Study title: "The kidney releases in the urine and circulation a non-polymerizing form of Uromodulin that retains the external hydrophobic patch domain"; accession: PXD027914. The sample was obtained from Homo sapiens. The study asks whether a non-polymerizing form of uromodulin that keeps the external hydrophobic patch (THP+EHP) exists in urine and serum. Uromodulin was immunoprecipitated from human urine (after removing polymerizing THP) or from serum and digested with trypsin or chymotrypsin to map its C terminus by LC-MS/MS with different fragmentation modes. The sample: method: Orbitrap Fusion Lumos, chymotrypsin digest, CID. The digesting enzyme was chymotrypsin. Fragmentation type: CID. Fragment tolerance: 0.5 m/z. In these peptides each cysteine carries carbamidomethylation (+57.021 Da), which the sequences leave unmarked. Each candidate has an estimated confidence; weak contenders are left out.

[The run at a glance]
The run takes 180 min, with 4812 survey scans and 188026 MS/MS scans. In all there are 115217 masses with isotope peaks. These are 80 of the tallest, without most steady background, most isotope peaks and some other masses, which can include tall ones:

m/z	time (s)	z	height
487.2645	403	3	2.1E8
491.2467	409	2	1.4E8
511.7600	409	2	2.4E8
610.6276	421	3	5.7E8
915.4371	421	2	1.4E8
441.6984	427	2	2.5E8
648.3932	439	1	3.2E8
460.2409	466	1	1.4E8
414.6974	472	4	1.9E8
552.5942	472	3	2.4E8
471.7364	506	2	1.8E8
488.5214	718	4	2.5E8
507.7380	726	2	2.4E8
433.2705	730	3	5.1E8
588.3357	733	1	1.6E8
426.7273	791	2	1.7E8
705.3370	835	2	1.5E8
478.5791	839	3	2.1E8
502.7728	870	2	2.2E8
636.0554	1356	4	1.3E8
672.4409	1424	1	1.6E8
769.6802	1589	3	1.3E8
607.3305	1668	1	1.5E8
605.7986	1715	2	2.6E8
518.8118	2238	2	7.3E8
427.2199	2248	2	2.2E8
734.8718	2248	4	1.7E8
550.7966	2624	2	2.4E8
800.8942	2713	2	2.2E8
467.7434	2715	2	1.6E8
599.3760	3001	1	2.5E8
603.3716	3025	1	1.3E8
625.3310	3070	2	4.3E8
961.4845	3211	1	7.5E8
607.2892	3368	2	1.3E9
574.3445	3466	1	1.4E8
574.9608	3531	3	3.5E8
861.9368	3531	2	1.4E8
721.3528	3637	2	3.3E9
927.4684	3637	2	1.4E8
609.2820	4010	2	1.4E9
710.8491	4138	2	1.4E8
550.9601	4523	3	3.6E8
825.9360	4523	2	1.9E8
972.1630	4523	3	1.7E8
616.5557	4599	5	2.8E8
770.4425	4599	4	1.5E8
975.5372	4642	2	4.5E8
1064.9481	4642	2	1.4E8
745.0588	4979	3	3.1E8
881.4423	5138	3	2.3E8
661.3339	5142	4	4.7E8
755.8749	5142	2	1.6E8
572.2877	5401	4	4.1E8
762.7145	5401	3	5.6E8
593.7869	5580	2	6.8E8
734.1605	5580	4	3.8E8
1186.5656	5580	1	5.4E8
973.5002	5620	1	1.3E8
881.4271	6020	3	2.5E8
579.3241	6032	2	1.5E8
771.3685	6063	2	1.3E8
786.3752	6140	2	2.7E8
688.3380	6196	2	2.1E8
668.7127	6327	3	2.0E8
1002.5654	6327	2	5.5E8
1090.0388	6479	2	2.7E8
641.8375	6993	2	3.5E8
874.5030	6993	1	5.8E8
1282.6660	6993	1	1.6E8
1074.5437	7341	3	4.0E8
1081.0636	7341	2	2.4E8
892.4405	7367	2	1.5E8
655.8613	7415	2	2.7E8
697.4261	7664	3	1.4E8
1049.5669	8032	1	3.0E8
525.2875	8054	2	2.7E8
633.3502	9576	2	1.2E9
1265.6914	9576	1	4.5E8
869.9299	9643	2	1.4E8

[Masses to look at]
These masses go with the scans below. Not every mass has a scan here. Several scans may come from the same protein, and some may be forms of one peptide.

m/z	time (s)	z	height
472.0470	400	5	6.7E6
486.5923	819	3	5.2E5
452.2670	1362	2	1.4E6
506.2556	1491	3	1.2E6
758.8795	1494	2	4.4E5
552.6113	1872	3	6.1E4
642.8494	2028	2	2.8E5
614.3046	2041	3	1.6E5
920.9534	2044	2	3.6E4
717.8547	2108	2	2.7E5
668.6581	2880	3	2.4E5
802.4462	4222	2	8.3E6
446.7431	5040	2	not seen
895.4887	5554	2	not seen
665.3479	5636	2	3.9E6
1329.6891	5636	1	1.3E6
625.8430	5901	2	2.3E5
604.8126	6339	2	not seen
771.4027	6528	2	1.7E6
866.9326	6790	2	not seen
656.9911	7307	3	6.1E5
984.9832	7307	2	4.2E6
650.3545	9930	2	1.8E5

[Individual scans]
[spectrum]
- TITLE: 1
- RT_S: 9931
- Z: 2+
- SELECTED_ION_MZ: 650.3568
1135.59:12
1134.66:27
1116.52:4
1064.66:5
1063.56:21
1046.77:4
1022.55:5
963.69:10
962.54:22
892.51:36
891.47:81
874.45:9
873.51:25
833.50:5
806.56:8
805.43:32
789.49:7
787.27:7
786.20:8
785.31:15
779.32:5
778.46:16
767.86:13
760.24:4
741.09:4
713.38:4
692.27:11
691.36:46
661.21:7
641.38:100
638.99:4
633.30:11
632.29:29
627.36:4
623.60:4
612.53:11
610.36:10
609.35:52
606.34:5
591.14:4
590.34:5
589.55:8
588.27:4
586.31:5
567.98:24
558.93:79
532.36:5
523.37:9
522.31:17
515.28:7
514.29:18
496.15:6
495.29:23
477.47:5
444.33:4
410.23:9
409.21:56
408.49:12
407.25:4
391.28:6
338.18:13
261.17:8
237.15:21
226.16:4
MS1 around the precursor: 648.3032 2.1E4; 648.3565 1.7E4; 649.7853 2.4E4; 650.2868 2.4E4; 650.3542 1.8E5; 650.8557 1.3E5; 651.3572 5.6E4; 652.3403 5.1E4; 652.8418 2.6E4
Labelled peaks: 641.38 -> parent-H2O^2, 891.47 -> b8, 409.21 -> y4, 609.35 -> y6, 691.36 -> b6, 892.51 -> y9, 805.43 -> y8, 1134.66 -> b11, 873.51 -> b8-H2O, 495.29 -> b4, 962.54 -> b9, 237.15 -> y2, 1063.56 -> b10, 522.31 -> y5, 778.46 -> b7, 338.18 -> y3, 1135.59 -> b11 iso1, 692.27 -> b6 iso1, 610.36 -> y6 iso1, 963.69 -> b9 iso1, 410.23 -> y4 iso1, 806.56 -> y8 iso1, 261.17 -> b2, 496.15 -> b4 iso1, 1064.66 -> b10 iso1, 779.32 -> b7 iso1
Rank 1: IFFSPVSIATAF
Chance of being right: 99%
Alternatives: none found

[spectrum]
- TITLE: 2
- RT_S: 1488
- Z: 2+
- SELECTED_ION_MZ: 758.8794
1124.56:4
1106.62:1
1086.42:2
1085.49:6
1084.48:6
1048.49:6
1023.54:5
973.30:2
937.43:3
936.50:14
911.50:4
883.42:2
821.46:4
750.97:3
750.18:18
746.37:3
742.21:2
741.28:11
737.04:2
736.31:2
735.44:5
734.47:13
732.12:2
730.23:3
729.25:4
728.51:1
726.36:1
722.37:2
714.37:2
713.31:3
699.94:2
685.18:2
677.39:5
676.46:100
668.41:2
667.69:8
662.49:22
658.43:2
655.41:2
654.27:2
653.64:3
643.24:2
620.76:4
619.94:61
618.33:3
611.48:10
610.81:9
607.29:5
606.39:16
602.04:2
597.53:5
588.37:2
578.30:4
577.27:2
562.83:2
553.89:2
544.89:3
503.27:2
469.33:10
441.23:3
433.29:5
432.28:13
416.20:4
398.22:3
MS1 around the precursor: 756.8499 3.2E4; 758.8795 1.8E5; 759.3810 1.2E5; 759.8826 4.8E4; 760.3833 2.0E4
Labelled peaks: 676.46 -> b12^2, 619.94 -> b11^2, 750.18 -> parent-H2O^2, 606.39 -> b5, 936.50 -> b8, 734.47 -> b6, 469.33 -> b4, 610.81 -> b11-H2O^2, 1048.49 -> y9, 607.29 -> b5 iso1, 735.44 -> b6 iso1, 1023.54 -> b9, 578.30 -> a5, 1124.56 -> b10, 821.46 -> b7, 911.50 -> y8, 398.22 -> b3, 441.23 -> a4, 937.43 -> b8 iso1
Rank 1: RQLAHQSN[+0.9840]STNIF
Chance of being right: 90%
Alternatives: RQLAHQ[+0.9840]SNSTNIF (confidence 5%)
Localization is not certain.

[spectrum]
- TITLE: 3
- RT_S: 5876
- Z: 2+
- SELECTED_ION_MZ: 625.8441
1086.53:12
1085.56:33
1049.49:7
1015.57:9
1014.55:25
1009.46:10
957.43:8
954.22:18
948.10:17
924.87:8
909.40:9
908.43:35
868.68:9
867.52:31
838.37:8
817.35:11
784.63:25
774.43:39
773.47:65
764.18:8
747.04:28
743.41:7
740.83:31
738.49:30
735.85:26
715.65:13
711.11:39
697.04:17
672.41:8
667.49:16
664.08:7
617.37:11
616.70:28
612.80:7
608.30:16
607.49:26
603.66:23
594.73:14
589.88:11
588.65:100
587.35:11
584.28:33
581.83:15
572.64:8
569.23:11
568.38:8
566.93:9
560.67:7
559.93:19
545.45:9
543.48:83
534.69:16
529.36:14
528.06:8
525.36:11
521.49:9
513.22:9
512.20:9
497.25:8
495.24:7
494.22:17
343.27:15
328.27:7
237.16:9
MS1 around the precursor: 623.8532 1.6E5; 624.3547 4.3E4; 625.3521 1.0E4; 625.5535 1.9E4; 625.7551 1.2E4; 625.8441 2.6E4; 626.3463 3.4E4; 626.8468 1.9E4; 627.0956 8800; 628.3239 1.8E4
Labelled peaks: 543.48 -> b10^2, 908.43 -> y8, 1085.56 -> b10, 584.28 -> y5, 867.52 -> b8, 738.49 -> b7, 616.70 -> parent-H2O^2, 1014.55 -> b9, 667.49 -> b6, 343.27 -> b3, 1086.53 -> b10 iso1, 1009.46 -> y9, 909.40 -> y8 iso1, 513.22 -> y4, 237.16 -> y2, 1015.57 -> b9 iso1, 868.68 -> b8 iso1
Rank 1: KITPNLAEFAF
Chance of being right: 99%
Alternatives: none found

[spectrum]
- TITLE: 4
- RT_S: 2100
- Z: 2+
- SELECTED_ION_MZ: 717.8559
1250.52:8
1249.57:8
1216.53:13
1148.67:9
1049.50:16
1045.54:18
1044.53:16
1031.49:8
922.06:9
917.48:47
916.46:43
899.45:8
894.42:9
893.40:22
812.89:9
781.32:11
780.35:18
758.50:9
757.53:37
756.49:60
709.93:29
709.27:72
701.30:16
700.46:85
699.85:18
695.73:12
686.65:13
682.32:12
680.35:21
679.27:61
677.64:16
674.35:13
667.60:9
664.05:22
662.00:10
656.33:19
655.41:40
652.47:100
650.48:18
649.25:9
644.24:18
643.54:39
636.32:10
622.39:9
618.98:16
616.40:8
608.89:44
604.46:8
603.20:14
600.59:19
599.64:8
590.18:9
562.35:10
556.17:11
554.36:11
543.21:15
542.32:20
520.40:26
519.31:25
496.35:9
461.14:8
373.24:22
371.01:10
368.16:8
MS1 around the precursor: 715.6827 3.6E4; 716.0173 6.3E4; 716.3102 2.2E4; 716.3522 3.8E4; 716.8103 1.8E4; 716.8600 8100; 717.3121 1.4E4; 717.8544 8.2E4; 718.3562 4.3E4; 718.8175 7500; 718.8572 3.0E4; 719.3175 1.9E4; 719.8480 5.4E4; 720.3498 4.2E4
Labelled peaks: 652.47 -> b12^2, 709.27 -> parent-H2O^2, 679.27 -> y6, 756.49 -> b7, 608.89 -> b11^2, 916.46 -> b8, 655.41 -> b6, 757.53 -> b7 iso1, 519.31 -> y5, 893.40 -> y8, 680.35 -> y6 iso1, 542.32 -> b5, 656.33 -> b6 iso1, 780.35 -> y7, 1044.53 -> b9, 1049.50 -> y9, 1216.53 -> b11, 781.32 -> y7 iso1, 894.42 -> y8 iso1, 1148.67 -> y10, 899.45 -> b8-NH3, 368.16 -> b4-H2O, 1249.57 -> y11, 1031.49 -> y9-H2O
Rank 1: GQTVRITCQGDSL
Chance of being right: 99%
Alternatives: none found

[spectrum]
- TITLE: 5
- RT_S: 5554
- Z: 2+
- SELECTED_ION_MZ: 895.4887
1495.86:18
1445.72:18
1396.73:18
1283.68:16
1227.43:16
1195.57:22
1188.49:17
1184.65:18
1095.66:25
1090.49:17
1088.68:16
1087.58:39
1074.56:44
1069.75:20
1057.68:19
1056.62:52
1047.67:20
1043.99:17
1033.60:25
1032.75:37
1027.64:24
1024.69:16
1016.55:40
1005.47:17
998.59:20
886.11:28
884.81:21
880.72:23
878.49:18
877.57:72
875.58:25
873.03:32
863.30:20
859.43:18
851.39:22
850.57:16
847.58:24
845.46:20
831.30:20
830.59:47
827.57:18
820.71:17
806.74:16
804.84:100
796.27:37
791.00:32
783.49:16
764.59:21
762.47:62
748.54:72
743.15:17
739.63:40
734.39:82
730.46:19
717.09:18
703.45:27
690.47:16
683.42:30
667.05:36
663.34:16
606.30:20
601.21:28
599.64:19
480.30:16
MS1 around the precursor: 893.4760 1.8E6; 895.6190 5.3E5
Labelled peaks: 734.39 -> b5, 748.54 -> b13^2, 1056.62 -> y10, 1016.55 -> b8, 1087.58 -> b9, 703.45 -> y6, 998.59 -> b8-H2O, 606.30 -> b4, 831.30 -> b6, 1057.68 -> y10 iso1, 1396.73 -> b12, 1184.65 -> b10 or y11, 1495.86 -> b13, 1088.68 -> b9 iso1, 1283.68 -> b11
Rank 1: WYQQKPGQAPVLVIY
Chance of being right: 99%
Alternatives: none found

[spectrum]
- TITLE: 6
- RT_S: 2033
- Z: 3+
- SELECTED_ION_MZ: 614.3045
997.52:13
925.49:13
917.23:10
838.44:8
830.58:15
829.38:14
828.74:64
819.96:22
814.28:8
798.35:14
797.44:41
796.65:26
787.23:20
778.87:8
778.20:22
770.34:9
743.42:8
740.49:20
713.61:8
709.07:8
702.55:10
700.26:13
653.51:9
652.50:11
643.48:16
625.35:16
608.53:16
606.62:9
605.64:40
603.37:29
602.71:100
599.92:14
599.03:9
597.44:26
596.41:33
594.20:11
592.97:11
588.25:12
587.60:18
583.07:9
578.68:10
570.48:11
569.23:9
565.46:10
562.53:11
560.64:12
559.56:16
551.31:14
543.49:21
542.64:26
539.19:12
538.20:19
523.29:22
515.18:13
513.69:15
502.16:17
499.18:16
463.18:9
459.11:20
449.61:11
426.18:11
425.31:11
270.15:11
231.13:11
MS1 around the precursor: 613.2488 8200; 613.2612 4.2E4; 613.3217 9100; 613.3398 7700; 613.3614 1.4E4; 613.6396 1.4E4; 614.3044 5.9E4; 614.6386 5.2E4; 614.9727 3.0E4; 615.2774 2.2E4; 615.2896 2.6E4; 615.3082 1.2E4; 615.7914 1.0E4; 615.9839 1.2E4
Labelled peaks: 828.74 -> y14^2, 797.44 -> y7, 778.20 -> y13^2 or b14-H2O^2, 787.23 -> b14^2, 740.49 -> y6, 459.11 -> b8^2, 538.20 -> y4, 625.35 -> y5, 830.58 -> b15^2, 798.35 -> y7 iso1, 551.31 -> b10^2, 925.49 -> y8, 652.50 -> b12^2, 425.31 -> y3, 463.18 -> y8^2, 709.07 -> b13^2
Rank 1: GQTVRITCQGDSLRSY
Chance of being right: 99%
Alternatives: none found

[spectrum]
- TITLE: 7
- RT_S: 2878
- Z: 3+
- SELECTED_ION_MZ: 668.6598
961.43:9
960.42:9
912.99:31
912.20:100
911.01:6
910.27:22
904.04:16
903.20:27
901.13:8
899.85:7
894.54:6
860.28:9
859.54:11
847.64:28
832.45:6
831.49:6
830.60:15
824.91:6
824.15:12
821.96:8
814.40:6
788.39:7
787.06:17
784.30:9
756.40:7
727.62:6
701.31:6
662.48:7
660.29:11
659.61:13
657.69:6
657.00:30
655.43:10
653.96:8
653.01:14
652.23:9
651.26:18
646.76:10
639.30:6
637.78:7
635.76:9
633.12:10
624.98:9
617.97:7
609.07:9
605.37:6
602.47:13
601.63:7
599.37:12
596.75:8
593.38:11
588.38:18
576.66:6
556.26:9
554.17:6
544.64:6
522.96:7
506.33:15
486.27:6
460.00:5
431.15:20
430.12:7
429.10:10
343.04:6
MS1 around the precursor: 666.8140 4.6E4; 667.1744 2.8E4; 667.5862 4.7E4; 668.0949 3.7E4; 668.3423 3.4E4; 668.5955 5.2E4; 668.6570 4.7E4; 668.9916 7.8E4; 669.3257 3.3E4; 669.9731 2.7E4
Relative to scan 6, this peptide measures about 163.07 Da heavier. The peaks in common include that scan's b14^2 and b15^2. Moved by the same mass, divided by the ion's charge: scan 6's y3 to 588.38 (y4 here), y4 to 701.31 (y5 here), y5 to 788.39 (y6 here), y7 to 960.42 (y8 here), y14^2 to 910.27 (y15^2 here).
Labelled peaks: 912.20 -> b16^2, 903.20 -> b16-H2O^2 or y7, 910.27 -> y15^2, 588.38 -> y4, 787.06 -> b14^2, 830.60 -> b15^2, 859.54 -> y14^2, 655.43 -> b6, 609.07 -> b11^2, 624.98 -> y10^2, 960.42 -> y8, 756.40 -> b7, 788.39 -> y6, 522.96 -> b9^2, 701.31 -> y5
Rank 1: GQTVRITCQGDSLRSYY
Chance of being right: 99%
Alternatives: none found

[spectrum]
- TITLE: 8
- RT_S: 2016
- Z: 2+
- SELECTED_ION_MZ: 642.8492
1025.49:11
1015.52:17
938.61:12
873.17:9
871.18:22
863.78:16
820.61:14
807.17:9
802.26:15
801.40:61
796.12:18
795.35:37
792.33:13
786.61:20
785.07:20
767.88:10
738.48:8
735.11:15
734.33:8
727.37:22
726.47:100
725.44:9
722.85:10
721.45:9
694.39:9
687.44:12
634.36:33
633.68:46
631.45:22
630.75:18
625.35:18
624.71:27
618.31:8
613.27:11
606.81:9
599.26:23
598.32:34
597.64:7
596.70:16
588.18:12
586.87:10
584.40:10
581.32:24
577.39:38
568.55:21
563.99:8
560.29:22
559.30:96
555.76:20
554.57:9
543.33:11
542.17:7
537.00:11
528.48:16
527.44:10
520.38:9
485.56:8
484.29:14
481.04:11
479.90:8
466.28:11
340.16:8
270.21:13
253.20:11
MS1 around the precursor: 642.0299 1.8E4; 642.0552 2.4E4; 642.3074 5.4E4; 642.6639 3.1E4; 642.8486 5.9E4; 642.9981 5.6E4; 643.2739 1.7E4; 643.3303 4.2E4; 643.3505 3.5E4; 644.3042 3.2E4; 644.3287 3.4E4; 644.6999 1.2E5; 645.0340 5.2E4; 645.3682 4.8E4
Labelled peaks: 726.47 -> b6, 559.30 -> y5, 801.40 -> y7, 633.68 -> parent-H2O^2, 577.39 -> b10^2 or y10-H2O^2, 598.32 -> b5, 581.32 -> b5-NH3, 560.29 -> y5 iso1, 727.37 -> b6 iso1, 1015.52 -> y9, 802.26 -> y7 iso1, 484.29 -> b4, 270.21 -> b2, 687.44 -> y6, 938.61 -> b8, 466.28 -> b4-H2O, 1025.49 -> b9, 253.20 -> b2-NH3, 542.17 -> y5-NH3
Rank 1: LRTLNQPDSQL
Chance of being right: 98%
Alternatives: none found

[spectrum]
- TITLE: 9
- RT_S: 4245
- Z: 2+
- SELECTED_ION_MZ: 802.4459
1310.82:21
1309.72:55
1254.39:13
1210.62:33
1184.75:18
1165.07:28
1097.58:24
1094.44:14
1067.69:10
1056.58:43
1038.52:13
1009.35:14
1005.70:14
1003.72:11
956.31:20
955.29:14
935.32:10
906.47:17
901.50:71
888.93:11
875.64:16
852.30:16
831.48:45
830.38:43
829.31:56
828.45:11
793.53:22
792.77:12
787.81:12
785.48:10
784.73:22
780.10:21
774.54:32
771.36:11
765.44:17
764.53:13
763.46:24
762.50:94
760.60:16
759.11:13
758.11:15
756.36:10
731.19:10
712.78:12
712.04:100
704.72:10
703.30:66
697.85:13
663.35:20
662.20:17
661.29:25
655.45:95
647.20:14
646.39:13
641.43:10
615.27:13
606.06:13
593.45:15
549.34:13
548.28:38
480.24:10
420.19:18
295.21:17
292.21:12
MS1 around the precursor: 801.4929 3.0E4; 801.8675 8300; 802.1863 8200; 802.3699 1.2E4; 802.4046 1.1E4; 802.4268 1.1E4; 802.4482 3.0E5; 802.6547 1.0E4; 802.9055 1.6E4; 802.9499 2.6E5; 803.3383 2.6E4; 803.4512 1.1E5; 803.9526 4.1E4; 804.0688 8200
Against scan 5, the neutral mass is about 186.09 Da lighter. The peaks in common include that scan's y6 and y10. Moved by the same mass: that scan's b4 to 420.19 (b3 here), b5 to 548.28 (b4 here), b9 to 901.50 (b8 here), b11 to 1097.58 (b10 here), b12 to 1210.62 (b11 here).
Labelled peaks: 712.04 -> b13^2, 655.45 -> b12^2, 901.50 -> b8, 703.30 -> y6, 1309.72 -> b12, 1056.58 -> y10, 548.28 -> b4, 1210.62 -> b11, 774.54 -> y7, 1097.58 -> b10, 793.53 -> parent-H2O^2, 1310.82 -> b12 iso1, 1184.75 -> y11, 420.19 -> b3, 295.21 -> y2, 549.34 -> b4 iso1, 292.21 -> b2
Rank 1: YQQKPGQAPVLVIY
Chance of being right: 99%
Alternatives: none found

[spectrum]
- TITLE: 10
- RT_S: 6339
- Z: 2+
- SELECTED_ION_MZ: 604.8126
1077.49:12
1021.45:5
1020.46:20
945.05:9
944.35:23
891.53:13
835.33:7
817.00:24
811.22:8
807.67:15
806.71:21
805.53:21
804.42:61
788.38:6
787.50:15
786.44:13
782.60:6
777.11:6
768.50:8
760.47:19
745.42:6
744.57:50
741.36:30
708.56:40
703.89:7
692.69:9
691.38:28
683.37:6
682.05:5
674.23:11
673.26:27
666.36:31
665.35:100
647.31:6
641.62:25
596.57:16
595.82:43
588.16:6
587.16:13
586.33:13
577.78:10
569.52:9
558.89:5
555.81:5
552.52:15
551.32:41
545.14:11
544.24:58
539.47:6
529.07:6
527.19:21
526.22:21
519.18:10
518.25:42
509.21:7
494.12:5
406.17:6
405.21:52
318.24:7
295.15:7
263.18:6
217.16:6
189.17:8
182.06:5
Labelled peaks: 665.35 -> y6, 804.42 -> b8, 544.24 -> b6, 405.21 -> y4, 595.82 -> parent-H2O^2, 518.25 -> y5, 666.36 -> y6 iso1, 691.38 -> b7, 673.26 -> b7-H2O, 805.53 -> b8 iso1, 527.19 -> b6-NH3, 526.22 -> b6-H2O, 1020.46 -> b10, 760.47 -> y7-H2O, 891.53 -> b9, 786.44 -> b8-H2O, 1077.49 -> b11, 545.14 -> b6 iso1, 674.23 -> b7-H2O iso1, 519.18 -> y5 iso1, 189.17 -> y2, 318.24 -> y3, 835.33 -> y8, 406.17 -> y4 iso1, 647.31 -> y6-H2O, 1021.45 -> b10 iso1
Rank 1: TTGNGLFLSEGL
Chance of being right: 99%
Alternatives: none found

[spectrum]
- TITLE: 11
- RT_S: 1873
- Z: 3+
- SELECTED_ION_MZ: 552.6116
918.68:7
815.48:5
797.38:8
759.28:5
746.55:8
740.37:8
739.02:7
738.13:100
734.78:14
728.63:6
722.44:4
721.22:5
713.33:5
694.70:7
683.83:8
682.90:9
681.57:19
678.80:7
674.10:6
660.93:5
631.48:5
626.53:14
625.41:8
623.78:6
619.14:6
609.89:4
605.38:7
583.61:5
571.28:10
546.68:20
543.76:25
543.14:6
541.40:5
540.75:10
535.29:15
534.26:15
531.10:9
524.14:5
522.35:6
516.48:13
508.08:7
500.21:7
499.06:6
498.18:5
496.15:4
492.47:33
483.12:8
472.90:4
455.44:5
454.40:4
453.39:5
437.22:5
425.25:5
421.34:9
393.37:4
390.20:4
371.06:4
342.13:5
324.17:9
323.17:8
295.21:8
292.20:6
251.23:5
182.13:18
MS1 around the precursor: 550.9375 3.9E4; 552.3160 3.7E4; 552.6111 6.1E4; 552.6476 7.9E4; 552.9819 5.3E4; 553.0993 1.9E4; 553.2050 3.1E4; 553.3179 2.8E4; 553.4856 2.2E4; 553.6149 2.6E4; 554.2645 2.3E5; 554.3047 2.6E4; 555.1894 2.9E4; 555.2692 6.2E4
Against scan 6, this peptide measures about 185.08 Da lighter. Shared peaks include scan 6's y3, y5, y6 and y7. Moved by the same mass, divided by the ion's charge: scan 6's b15^2 to 738.13 (b13^2 here).
Labelled peaks: 738.13 -> b13^2, 492.47 -> b13^3, 546.68 -> parent-H2O^3, 182.13 -> y1, 534.26 -> y9-H2O^2, 516.48 -> b9^2, 571.28 -> b5, 421.34 -> b7-H2O^2, 625.41 -> y5, 740.37 -> y6, 797.38 -> y7, 425.25 -> y3
Rank 1: TVRITCQGDSLRSY
Chance of being right: 99%
Alternatives: none found

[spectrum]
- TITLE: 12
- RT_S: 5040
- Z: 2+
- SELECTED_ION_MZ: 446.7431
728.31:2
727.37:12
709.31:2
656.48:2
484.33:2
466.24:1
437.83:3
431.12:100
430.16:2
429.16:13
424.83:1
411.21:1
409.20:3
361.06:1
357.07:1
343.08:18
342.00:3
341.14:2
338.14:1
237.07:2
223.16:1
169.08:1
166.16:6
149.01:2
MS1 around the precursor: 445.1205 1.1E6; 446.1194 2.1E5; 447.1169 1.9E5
Against scan 1, the neutral mass is about 407.23 Da lighter. The peaks in common include scan 1's y2, y3 and y4. Moved by the same mass: scan 1's b8 to 484.33 (b5 here), b10 to 656.48 (b7 here), b11 to 727.37 (b8 here).
Labelled peaks: 727.37 -> b8, 166.16 -> y1, 437.83 -> parent-H2O^2, 409.20 -> y4, 237.07 -> y2, 484.33 -> b5, 709.31 -> b8-H2O, 656.48 -> b7, 728.31 -> b8 iso1, 338.14 -> y3, 466.24 -> b5-H2O
Rank 1: SPVSIATAF
Chance of being right: 90%
Alternatives: none found

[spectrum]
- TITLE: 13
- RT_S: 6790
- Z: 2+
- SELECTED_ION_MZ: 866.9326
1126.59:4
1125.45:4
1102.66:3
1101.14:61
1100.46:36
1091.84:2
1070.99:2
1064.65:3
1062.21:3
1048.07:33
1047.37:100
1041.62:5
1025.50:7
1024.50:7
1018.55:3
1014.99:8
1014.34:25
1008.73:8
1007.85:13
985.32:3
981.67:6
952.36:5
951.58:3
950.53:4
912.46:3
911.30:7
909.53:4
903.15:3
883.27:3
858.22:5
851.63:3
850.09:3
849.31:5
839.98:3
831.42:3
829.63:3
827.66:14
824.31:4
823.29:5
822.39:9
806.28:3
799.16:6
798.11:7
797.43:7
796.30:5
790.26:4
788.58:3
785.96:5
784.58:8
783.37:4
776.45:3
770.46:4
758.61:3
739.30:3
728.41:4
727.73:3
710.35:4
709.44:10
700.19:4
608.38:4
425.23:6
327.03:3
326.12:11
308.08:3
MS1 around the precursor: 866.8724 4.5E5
Labelled peaks: 709.44 -> y7, 822.39 -> y8, 1024.50 -> b9, 911.30 -> b8, 823.29 -> y8 iso1, 783.37 -> b7, 710.35 -> y7 iso1, 608.38 -> y6, 950.53 -> y9, 1125.45 -> b10, 912.46 -> b8 iso1
Rank 1: NQPDSQLQLTTGNGLF
Chance of being right: 90%
Alternatives: none found

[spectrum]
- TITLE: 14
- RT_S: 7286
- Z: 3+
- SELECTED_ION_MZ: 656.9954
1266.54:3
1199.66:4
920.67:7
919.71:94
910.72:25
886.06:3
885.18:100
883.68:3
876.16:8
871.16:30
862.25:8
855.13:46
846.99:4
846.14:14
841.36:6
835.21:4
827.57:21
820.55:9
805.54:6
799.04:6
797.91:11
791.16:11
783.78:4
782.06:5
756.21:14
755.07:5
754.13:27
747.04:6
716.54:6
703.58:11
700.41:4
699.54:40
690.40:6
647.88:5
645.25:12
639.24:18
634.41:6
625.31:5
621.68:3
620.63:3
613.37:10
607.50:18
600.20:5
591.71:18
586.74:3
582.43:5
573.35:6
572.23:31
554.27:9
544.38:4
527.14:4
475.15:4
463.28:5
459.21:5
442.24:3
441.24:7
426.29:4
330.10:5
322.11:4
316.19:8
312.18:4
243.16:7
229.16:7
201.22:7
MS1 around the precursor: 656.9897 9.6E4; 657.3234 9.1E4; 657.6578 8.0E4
Labelled peaks: 919.71 -> b16^2, 855.13 -> b15^2, 699.54 -> y12^2, 572.23 -> b5, 871.16 -> y15^2, 910.72 -> b16-H2O^2, 846.14 -> b15-H2O^2, 756.21 -> y13^2, 791.16 -> b14^2, 820.55 -> y14^2, 554.27 -> b5-H2O, 862.25 -> y15-H2O^2 or y15-NH3^2, 441.24 -> b4-H2O, 243.16 -> y2-H2O, 201.22 -> a2, 229.16 -> b2, 573.35 -> b5 iso1, 841.36 -> y7-H2O, 459.21 -> b4, 330.10 -> b3, 312.18 -> b3-H2O
Rank 1: N[+0.9840]LTEIPEAQIHEGFQEL
Chance of being right: 85%
Alternatives: another sequence or form (confidence 15%)

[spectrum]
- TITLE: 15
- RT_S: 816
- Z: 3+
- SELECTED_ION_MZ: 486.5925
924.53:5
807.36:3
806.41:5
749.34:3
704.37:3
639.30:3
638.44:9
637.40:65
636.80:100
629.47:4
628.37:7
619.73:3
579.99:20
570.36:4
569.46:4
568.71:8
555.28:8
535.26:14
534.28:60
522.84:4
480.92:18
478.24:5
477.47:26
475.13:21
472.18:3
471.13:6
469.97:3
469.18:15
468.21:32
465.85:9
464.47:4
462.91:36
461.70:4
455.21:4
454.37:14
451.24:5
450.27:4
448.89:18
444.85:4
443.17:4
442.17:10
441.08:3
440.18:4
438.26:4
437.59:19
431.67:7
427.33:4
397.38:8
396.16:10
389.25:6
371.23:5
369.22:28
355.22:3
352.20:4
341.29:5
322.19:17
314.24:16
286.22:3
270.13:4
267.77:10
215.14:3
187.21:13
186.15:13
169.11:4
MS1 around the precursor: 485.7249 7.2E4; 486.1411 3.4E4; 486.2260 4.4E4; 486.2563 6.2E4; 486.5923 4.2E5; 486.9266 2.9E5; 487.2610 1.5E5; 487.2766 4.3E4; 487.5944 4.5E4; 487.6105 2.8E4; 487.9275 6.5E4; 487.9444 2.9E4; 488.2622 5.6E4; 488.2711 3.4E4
Labelled peaks: 636.80 -> y11^2, 534.28 -> y4, 462.91 -> b9^2, 579.99 -> y10^2, 480.92 -> parent-H2O^3, 322.19 -> y2, 535.26 -> y4 iso1, 186.15 -> b2, 396.16 -> y7^2 or b4-H2O, 267.77 -> y4^2, 924.53 -> b9, 522.84 -> y9^2, 444.85 -> y8^2, 169.11 -> b2-NH3, 704.37 -> y6
Rank 1: GKNNRPSGIPDRF
Chance of being right: 99%
Alternatives: none found

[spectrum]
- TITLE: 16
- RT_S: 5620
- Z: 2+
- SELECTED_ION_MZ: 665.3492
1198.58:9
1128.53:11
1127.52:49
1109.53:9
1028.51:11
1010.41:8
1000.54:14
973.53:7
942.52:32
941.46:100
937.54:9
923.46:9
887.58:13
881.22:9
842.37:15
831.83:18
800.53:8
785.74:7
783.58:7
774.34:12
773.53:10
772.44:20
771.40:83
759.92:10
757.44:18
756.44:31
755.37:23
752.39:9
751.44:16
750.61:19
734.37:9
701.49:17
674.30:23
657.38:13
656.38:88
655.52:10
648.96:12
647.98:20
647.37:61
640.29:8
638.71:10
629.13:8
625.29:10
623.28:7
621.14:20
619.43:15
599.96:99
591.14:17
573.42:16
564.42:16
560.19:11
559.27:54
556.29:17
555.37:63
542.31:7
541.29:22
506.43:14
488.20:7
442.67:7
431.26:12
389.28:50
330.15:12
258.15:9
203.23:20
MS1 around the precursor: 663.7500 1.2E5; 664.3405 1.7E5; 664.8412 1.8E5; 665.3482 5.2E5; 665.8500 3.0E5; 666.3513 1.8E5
Labelled peaks: 941.46 -> b9, 771.40 -> y8, 559.27 -> b5 or y6, 389.28 -> y4, 1127.52 -> b11, 942.52 -> b9 iso1, 674.30 -> b6, 541.29 -> b5-H2O or y6-H2O, 203.23 -> y2, 772.44 -> y8 iso1, 842.37 -> b8, 1000.54 -> y10, 330.15 -> b3, 431.26 -> b4, 1028.51 -> b10, 1128.53 -> b11 iso1, 1198.58 -> b12, 1109.53 -> b11-H2O, 923.46 -> b9-H2O, 1010.41 -> b10-H2O, 488.20 -> y5
Rank 1: SELTQDPAVSVAL
Chance of being right: 99%
Alternatives: none found

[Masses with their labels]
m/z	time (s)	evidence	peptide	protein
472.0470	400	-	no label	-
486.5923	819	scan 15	GKNNRPSGIPDRF	IGLV3-19
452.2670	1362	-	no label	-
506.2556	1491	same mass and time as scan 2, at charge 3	RQLAHQSN[+0.9840]STNIF (site uncertain)	SERPINA1
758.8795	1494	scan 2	RQLAHQSN[+0.9840]STNIF (site uncertain)	SERPINA1
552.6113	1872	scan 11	TVRITCQGDSLRSY	IGLV3-19
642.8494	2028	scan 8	LRTLNQPDSQL	SERPINA1
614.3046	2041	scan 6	GQTVRITCQGDSLRSY	IGLV3-19
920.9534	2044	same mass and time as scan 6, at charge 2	GQTVRITCQGDSLRSY	IGLV3-19
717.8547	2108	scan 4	GQTVRITCQGDSL	IGLV3-19
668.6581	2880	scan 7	GQTVRITCQGDSLRSYY	IGLV3-19
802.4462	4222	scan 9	YQQKPGQAPVLVIY	IGLV3-19 (or a close relative)
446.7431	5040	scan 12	SPVSIATAF	SERPINA1
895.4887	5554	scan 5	WYQQKPGQAPVLVIY	IGLV3-19 (or a close relative)
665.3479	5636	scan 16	SELTQDPAVSVAL	IGLV3-19
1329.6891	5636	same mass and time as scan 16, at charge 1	SELTQDPAVSVAL	IGLV3-19
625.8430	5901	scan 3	KITPNLAEFAF	SERPINA1
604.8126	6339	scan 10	TTGNGLFLSEGL	SERPINA1
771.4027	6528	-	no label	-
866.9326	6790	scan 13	NQPDSQLQLTTGNGLF	SERPINA1
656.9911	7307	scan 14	N[+0.9840]LTEIPEAQIHEGFQEL	SERPINA1
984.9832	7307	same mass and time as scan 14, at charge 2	N[+0.9840]LTEIPEAQIHEGFQEL	SERPINA1
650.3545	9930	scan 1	IFFSPVSIATAF	SERPINA1

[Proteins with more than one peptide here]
- Scans 1, 2, 3, 8, 10, 12, 13 and 14: 8 peptides of Alpha-1-antitrypsin (SERPINA1, P01009). These scans cover residues 49-59, 63-85 and 107-148 of its 418 residues.
- Scans 4, 5, 6, 7, 9, 11, 15 and 16: 8 peptides of Immunoglobulin lambda variable 3-19 (IGLV3-19, P01714). These scans cover residues 21-50 and 53-80 of its 112 residues. 2 of the peptides could also come from a close relative.